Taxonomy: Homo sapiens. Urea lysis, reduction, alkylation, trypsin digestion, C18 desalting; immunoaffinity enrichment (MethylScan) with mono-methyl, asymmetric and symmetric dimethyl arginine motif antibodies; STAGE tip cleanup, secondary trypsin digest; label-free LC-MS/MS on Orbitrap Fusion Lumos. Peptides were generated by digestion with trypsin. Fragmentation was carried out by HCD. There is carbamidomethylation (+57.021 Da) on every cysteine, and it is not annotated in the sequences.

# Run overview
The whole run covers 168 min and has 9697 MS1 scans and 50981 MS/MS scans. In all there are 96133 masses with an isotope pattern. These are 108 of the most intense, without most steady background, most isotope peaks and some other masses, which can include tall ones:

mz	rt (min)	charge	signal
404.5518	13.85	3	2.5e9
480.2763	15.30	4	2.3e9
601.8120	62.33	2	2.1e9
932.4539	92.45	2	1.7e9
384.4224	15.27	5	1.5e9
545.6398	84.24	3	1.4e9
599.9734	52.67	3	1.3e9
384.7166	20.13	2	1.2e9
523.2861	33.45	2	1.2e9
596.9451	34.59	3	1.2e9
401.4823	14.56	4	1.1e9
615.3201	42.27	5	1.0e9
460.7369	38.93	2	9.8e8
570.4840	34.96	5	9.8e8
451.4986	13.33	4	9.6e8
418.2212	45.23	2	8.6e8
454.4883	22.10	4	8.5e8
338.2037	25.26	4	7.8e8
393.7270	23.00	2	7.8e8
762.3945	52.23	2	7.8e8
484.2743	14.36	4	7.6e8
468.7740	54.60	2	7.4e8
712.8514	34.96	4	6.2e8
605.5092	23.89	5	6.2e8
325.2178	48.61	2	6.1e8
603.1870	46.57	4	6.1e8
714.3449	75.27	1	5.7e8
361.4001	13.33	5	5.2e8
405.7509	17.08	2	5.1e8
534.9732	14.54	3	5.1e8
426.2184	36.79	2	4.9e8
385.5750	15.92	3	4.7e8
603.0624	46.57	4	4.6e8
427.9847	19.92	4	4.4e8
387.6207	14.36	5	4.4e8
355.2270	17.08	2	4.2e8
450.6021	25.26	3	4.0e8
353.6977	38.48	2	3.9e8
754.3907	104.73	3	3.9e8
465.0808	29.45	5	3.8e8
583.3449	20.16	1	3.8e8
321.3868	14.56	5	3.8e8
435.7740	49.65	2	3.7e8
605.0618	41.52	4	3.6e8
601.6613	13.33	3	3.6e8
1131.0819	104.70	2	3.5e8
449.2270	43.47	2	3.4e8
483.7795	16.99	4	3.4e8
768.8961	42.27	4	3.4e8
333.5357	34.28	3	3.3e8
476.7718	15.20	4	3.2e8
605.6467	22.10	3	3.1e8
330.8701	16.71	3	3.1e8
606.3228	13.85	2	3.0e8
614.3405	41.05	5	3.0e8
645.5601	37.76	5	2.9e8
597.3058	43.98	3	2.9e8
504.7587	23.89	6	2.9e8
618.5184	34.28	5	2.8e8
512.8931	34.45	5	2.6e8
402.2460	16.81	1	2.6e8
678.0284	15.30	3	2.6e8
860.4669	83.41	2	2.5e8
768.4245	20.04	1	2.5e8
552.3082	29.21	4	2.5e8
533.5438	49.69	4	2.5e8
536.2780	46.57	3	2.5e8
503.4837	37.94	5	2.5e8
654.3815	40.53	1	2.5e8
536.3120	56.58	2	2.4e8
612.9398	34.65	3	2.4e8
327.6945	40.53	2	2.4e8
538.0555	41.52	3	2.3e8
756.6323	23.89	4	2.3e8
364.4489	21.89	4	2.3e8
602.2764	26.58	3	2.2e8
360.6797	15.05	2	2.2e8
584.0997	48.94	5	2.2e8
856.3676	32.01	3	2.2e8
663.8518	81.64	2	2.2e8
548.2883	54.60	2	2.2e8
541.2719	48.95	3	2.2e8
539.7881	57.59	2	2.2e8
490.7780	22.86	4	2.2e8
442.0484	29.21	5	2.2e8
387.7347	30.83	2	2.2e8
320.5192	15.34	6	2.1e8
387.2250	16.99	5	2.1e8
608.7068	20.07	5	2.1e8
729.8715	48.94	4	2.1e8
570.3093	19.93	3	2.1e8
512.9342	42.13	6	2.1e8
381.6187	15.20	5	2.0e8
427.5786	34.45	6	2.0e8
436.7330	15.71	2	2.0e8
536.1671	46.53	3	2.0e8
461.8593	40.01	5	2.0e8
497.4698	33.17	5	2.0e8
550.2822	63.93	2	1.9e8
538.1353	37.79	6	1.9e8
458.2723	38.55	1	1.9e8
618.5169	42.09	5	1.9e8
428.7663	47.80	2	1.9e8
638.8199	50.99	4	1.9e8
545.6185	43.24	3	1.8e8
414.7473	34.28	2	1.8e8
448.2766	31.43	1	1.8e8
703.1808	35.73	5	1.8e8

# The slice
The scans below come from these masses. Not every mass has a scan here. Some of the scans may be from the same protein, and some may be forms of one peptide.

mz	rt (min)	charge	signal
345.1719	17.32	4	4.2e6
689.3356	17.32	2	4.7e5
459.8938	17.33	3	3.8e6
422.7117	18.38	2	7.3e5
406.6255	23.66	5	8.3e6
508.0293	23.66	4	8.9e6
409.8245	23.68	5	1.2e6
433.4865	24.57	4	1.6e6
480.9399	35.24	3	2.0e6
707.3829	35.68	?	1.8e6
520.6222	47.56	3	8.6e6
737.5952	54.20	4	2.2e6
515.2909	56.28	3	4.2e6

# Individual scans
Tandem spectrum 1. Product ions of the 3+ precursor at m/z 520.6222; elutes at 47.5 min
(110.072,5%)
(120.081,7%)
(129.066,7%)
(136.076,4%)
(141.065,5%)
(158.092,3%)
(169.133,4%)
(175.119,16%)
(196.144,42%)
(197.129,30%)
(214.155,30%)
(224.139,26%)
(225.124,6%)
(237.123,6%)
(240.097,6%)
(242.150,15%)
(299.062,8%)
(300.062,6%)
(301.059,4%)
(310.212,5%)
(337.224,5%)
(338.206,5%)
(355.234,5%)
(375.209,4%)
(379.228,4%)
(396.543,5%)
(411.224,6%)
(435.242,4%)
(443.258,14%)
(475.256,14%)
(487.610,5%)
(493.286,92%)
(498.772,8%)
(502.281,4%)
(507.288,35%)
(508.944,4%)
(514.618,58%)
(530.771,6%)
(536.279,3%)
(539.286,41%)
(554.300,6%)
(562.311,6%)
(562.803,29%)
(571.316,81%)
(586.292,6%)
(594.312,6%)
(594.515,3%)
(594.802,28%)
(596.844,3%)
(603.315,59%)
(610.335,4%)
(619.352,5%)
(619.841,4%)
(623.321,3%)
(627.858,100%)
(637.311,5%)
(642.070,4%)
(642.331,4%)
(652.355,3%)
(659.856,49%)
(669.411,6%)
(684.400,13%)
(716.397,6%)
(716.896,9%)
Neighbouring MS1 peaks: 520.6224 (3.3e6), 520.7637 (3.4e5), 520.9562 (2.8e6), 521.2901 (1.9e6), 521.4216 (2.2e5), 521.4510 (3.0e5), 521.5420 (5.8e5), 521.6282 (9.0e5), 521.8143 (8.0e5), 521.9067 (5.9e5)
Explained peaks:
- 158.09: y1-NH3
- 175.12: y1
- 214.16: a2
- 224.14: b2-H2O
- 225.12: b2-NH3
- 242.15: b2
- 337.22: b3-H2O
- 338.21: b3-NH3
- 355.23: b3
- 379.23: y6-CH4SO²⁺
- 411.22: y6²⁺
- 435.24: y3
- 443.26: y7-CH4SO²⁺
- 475.26: y7²⁺
- 502.28: y4-CH4SO
- 507.29: y8-CH4SO²⁺
- 514.62: precursor-H2O³⁺
- 530.77: y8-NH3²⁺
- 539.29: y8²⁺
- 571.32: y9-CH4SO²⁺
- 594.80: y9-NH3²⁺
- 603.32: y9²⁺
- 627.86: y10-CH4SO²⁺
- 637.31: y5
- 659.86: y10²⁺
- 684.40: y11-CH4SO²⁺
- 716.40: y11²⁺
- 716.90: y11²⁺ M+1
Suggested sequence: QLIQQQR[Dimethyl]AMLM[Oxidation]R (0.70); QLIQQQR[Dimethyl]AM[Oxidation]LMR (0.15)

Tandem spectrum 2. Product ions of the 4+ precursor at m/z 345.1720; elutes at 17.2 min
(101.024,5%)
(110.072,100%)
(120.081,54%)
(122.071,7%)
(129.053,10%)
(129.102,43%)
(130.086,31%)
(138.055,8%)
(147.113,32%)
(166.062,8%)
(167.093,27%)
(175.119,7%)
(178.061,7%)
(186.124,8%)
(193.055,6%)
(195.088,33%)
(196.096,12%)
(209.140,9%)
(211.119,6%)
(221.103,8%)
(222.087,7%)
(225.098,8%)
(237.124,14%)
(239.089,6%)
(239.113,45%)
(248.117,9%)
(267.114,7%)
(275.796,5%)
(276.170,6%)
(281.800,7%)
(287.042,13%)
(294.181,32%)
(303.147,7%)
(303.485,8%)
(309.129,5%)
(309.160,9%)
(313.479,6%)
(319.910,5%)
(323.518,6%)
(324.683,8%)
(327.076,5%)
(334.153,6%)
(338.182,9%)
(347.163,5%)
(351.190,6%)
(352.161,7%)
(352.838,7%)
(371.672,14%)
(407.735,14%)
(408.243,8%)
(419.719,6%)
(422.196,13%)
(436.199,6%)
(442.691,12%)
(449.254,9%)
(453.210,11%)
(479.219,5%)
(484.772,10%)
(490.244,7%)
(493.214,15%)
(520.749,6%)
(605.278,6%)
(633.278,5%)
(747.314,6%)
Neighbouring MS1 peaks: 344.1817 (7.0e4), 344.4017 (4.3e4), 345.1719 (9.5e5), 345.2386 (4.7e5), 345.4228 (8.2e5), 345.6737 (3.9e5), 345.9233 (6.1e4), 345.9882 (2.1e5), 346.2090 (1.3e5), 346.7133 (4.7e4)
Explained peaks:
- 110.07: immonium H
- 120.08: immonium F
- 129.10: y1-H2O
- 130.09: y1-NH3
- 147.11: y1
- 167.09: internal-HG-CO
- 195.09: internal-HG
- 211.12: a2
- 221.10: b2-H2O
- 225.10: internal-SH
- 239.11: b2
- 276.17: y2-H2O
- 294.18: y2
- 309.13: internal-GHN
- 309.16: y8³⁺
- 319.91: y11⁴⁺
- 338.18: b3
- 351.19: y6²⁺
- 352.16: internal-HVD
- 419.72: y7²⁺
- 453.21: b4
- 493.21: b9²⁺
- 520.75: y9²⁺
Suggested sequence: THVDSHGHNVFK (0.99)

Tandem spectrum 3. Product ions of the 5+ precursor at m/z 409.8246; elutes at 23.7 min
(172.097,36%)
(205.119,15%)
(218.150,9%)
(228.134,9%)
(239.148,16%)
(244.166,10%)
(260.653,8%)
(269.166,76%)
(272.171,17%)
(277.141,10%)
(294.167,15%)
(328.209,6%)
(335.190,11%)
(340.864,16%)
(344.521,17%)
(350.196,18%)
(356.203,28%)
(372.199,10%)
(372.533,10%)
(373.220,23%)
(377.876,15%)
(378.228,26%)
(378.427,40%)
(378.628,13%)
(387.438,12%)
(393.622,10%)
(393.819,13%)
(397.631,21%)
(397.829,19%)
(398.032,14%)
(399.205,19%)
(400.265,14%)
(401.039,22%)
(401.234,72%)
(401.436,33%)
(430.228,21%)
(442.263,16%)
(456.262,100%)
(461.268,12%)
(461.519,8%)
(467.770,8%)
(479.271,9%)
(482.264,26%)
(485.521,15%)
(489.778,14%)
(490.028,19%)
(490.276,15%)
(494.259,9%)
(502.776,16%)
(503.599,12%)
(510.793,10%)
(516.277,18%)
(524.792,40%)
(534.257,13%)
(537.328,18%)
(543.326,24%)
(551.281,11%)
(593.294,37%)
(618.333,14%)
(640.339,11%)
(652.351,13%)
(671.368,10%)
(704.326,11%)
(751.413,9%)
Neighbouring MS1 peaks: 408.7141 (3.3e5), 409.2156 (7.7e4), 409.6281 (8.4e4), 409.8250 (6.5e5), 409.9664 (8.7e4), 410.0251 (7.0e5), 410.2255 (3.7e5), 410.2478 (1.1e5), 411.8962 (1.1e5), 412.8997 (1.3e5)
Explained peaks:
- 244.17: y2
- 260.65: y4-NH3²⁺
- 269.17: y4²⁺
- 328.21: a4
- 350.20: b10³⁺
- 356.20: b4
- 399.21: b11³⁺
- 400.27: y3
- 456.26: b9²⁺
- 503.60: b14³⁺
- 516.28: b10-NH3²⁺
- 524.79: b10²⁺
- 537.33: y4
- 652.35: y5
- 751.41: y6
Suggested sequence: GGR[Dimethyl]GR[Dimethyl]GSLNHM[Oxidation]VVDHRPK (0.80)

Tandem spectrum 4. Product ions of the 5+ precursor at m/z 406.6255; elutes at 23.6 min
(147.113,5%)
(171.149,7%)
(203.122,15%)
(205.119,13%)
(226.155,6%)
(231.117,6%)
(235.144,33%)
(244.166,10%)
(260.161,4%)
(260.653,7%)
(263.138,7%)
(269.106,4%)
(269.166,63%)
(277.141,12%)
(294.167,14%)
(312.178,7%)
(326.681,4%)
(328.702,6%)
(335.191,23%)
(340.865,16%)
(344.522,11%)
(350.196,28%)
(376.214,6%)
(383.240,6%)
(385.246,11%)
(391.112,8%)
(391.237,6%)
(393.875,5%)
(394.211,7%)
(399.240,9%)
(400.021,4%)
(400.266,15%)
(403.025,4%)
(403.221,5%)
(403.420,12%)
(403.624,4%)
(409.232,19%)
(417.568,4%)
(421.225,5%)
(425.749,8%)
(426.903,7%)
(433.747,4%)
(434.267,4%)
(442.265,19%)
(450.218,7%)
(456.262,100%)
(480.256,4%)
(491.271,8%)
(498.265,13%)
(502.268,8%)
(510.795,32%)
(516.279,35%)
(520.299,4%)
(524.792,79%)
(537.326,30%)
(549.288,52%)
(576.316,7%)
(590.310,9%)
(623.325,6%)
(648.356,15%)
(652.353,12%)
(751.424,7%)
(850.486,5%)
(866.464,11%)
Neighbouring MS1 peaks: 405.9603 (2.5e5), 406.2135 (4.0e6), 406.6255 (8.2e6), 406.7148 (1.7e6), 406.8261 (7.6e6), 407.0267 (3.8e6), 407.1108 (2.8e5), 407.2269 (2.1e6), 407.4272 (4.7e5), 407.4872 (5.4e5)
Explained peaks:
- 147.11: y1
- 203.12: internal-MV-CO
- 226.16: y2-H2O
- 231.12: internal-MV
- 244.17: y2
- 260.65: y4-NH3²⁺
- 269.11: internal-HM
- 269.17: y4²⁺
- 294.17: internal-HR
- 326.68: y5²⁺
- 350.20: b10³⁺
- 376.21: y6²⁺
- 383.24: y3-NH3
- 393.88: b11³⁺
- 394.21: b11³⁺ M+1
- 399.24: b8²⁺
- 400.27: y3
- 403.03: precursor-H2O⁵⁺
- 403.22: precursor-NH3⁵⁺
- 425.75: y7²⁺
- 426.90: b12³⁺
- 456.26: b9²⁺
- 491.27: y8²⁺
- 498.27: b14³⁺
- 516.28: b10-NH3²⁺
- 520.30: y4-NH3
- 524.79: b10²⁺
- 537.33: y4
- 590.31: b11²⁺
- 652.35: y5
- 751.42: y6
- 850.49: y7
Suggested sequence: GGR[Dimethyl]GR[Dimethyl]GSLNHMVVDHRPK (0.80)

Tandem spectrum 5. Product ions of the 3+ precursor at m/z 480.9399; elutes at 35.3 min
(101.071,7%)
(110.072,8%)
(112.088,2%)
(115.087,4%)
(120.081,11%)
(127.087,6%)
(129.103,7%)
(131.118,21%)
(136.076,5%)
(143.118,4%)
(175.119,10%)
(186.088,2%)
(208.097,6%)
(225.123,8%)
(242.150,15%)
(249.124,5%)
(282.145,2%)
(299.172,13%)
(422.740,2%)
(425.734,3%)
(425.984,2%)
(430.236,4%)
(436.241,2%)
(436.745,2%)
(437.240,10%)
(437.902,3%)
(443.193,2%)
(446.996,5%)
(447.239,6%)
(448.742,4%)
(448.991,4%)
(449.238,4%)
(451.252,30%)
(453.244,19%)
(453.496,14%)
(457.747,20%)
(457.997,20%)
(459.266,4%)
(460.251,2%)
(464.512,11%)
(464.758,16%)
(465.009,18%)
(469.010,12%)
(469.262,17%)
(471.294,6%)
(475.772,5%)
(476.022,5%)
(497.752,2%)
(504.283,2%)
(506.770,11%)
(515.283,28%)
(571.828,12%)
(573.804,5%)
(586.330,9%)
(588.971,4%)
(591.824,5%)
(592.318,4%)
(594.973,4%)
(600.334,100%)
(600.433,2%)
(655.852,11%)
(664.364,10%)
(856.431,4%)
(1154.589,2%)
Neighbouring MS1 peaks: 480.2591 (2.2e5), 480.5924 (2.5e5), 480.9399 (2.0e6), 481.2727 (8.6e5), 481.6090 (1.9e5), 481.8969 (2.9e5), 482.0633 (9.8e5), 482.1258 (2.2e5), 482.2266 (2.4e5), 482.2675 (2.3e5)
Explained peaks:
- 101.07: immonium Q
- 112.09: immonium R-NH3
- 175.12: y1
- 186.09: internal-QG
- 225.12: b2-NH3
- 242.15: b2
- 282.15: b3-NH3
- 299.17: b3
- 422.74: y9²⁺
- 451.25: y10²⁺
- 459.27: y5
- 506.77: y11-NH3²⁺
- 515.28: y11²⁺
- 571.83: y12²⁺
- 591.82: y13-NH3²⁺
- 600.33: y13²⁺
- 655.85: y14-NH3²⁺
- 664.36: y14²⁺
Suggested sequence: LQGLQGSGGR[Dimethyl]GGGLR (0.85)

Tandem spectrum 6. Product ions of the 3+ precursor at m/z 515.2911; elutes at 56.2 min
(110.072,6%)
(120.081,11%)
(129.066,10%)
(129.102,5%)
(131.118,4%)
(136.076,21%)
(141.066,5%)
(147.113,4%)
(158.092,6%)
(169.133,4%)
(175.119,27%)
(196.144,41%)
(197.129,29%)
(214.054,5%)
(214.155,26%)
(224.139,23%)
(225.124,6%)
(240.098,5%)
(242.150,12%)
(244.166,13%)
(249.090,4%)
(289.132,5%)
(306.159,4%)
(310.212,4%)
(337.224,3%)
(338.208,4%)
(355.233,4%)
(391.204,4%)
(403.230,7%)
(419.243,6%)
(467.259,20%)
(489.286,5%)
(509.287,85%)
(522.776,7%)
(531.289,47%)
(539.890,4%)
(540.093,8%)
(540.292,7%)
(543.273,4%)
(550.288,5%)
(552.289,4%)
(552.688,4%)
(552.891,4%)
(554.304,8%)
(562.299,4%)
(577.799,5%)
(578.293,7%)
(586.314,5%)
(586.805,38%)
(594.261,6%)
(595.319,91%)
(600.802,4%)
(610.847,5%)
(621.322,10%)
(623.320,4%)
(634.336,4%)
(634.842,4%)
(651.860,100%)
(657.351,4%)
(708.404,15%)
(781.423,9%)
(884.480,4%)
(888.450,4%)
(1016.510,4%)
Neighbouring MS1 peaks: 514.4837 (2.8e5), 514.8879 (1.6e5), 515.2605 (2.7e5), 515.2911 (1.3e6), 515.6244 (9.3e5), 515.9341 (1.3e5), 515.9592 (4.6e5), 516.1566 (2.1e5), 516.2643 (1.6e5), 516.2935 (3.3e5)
Explained peaks:
- 158.09: y1-NH3
- 175.12: y1
- 214.16: a2
- 224.14: b2-H2O
- 225.12: b2-NH3
- 242.15: b2
- 289.13: y2-NH3
- 306.16: y2
- 337.22: b3-H2O
- 338.21: b3-NH3
- 355.23: b3
- 403.23: y6²⁺
- 419.24: y3
- 467.26: y7²⁺
- 509.29: precursor-H2O³⁺
- 522.78: y8-NH3²⁺
- 531.29: y8²⁺
- 550.29: y4
- 554.30: b9-H2O²⁺
- 586.81: y9-NH3²⁺
- 595.32: y9²⁺
- 610.85: b10-H2O²⁺
- 621.32: y5
- 651.86: y10²⁺
- 708.40: y11²⁺
Suggested sequence: QLIQQQR[Dimethyl]AMLMR (0.90)

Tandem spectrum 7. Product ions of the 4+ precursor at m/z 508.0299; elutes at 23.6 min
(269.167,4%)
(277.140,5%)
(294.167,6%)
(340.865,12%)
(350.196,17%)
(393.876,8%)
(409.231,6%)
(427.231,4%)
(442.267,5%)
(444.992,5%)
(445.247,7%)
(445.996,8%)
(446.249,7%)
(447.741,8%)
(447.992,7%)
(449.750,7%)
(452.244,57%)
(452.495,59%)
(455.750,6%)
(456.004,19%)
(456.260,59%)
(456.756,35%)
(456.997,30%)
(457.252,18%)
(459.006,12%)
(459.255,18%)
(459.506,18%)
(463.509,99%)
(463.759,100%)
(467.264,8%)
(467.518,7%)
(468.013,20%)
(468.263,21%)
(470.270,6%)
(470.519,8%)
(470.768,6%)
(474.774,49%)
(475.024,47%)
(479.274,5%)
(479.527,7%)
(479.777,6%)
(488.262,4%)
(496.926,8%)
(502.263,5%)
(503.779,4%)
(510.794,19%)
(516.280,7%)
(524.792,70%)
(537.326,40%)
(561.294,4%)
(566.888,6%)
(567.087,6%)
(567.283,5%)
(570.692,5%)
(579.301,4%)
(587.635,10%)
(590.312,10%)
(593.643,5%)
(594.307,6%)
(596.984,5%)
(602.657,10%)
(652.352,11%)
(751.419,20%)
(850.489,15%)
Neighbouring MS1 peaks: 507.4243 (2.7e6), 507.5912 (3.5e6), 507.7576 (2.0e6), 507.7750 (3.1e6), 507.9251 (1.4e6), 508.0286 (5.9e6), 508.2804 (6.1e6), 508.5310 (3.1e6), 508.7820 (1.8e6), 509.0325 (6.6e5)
Explained peaks:
- 269.17: y4²⁺
- 350.20: b10³⁺
- 393.88: b11³⁺
- 456.26: b9²⁺
- 516.28: b10-NH3²⁺
- 524.79: b10²⁺
- 537.33: y4
- 590.31: b11²⁺
- 652.35: y5
- 751.42: y6
- 850.49: y7
Suggested sequence: GGR[Dimethyl]GR[Dimethyl]GSLNHMVVDHRPK (0.35)

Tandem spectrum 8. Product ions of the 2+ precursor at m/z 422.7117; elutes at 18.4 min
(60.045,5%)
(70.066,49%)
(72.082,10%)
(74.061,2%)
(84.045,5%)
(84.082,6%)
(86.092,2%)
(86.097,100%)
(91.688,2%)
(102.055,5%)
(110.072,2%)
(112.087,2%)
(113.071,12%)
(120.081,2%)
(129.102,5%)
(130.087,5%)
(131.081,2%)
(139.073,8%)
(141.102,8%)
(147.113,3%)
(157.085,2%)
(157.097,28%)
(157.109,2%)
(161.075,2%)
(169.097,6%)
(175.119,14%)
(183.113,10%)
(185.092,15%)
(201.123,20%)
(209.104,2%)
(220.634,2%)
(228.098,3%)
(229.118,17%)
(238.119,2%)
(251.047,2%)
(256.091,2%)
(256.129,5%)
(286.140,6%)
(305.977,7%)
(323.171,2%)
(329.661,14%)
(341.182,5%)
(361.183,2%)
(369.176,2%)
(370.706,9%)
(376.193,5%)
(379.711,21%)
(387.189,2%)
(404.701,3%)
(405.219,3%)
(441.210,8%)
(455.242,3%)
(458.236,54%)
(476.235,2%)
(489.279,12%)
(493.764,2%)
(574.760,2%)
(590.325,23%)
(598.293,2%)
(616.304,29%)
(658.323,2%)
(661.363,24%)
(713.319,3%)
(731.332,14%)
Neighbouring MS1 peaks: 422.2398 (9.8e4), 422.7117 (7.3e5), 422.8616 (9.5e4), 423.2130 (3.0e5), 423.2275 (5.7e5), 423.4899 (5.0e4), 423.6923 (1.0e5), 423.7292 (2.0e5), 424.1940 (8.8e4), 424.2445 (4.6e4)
Explained peaks:
- 70.07: immonium P
- 74.06: immonium T
- 84.05: immonium E-H2O
- 86.10: immonium L/I
- 102.06: immonium E
- 112.09: immonium R-NH3
- 157.11: y1-H2O
- 175.12: y1
- 201.12: a2
- 229.12: b2
- 238.12: internal-GTP-H2O
- 256.13: internal-GTP
- 286.14: b3
- 361.18: y3
- 369.18: b4-H2O
- 387.19: b4
- 441.21: y4-NH3
- 458.24: y4
- 598.29: y6-H2O
- 616.30: y6
- 713.32: y7-H2O
- 731.33: y7
Suggested sequence: LDGTPGER (0.99)

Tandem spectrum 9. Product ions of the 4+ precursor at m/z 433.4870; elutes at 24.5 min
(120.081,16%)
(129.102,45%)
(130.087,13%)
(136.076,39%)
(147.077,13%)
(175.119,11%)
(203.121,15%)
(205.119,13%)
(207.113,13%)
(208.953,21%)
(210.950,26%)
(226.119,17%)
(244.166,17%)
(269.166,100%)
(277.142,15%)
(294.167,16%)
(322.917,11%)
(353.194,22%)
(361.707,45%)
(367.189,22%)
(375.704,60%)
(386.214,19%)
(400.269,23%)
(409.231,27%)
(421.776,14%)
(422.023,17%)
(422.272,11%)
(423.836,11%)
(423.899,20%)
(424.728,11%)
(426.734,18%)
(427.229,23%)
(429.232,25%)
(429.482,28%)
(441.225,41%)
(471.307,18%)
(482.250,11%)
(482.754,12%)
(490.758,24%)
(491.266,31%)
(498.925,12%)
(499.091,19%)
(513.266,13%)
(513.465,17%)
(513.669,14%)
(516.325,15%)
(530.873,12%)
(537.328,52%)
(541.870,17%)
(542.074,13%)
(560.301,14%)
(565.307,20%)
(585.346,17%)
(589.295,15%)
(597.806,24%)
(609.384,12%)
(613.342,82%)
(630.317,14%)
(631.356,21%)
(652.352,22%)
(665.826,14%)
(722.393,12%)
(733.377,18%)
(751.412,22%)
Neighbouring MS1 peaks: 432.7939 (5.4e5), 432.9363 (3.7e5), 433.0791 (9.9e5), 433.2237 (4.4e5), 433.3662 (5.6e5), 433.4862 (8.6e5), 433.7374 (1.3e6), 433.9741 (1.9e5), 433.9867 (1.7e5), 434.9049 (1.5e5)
Explained peaks:
- 129.10: y1-H2O
- 130.09: y1-NH3
- 244.17: y2
- 269.17: y4²⁺
- 294.17: internal-HR
- 367.19: b7-NH3²⁺
- 375.70: b7²⁺
- 386.21: b4
- 400.27: y3
- 429.23: precursor-NH3⁴⁺
- 429.48: precursor-NH3⁴⁺ M+1
- 441.23: b8²⁺
- 482.25: b9-NH3²⁺
- 482.75: y8-NH3²⁺
- 490.76: b9²⁺
- 491.27: y8²⁺
- 537.33: y4
- 585.35: a6
- 589.30: b11-NH3²⁺
- 597.81: b11²⁺
- 613.34: b6
- 652.35: y5
- 733.38: b7-NH3
- 751.41: y6
Suggested sequence: GR[Dimethyl]GSLNHMVVDHRPK (0.85)

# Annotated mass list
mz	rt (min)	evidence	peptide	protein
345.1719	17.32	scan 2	THVDSHGHNVFK	MCM2
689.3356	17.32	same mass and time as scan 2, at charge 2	THVDSHGHNVFK	MCM2
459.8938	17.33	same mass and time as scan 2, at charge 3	THVDSHGHNVFK	MCM2
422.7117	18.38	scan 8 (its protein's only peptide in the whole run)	LDGTPGER	ARHGAP30 (rests on one peptide)
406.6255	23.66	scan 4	GGR[Dimethyl]GR[Dimethyl]GSLNHMVVDHRPK (uncertain)	RBM27, if the peptide is right
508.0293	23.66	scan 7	GGR[Dimethyl]GR[Dimethyl]GSLNHMVVDHRPK (only a guess)	RBM27, if the peptide is right
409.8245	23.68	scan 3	GGR[Dimethyl]GR[Dimethyl]GSLNHM[Oxidation]VVDHRPK (uncertain)	RBM27, if the peptide is right
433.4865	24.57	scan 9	GR[Dimethyl]GSLNHMVVDHRPK	RBM27
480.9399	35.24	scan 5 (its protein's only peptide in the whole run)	LQGLQGSGGR[Dimethyl]GGGLR	KIF1C (rests on one peptide)
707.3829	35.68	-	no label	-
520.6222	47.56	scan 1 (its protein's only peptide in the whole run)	QLIQQQR[Dimethyl]AMLM[Oxidation]R (site uncertain)	NCOA1 (rests on one peptide)
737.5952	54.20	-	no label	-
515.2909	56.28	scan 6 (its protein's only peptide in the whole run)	QLIQQQR[Dimethyl]AMLMR	NCOA1 (rests on one peptide)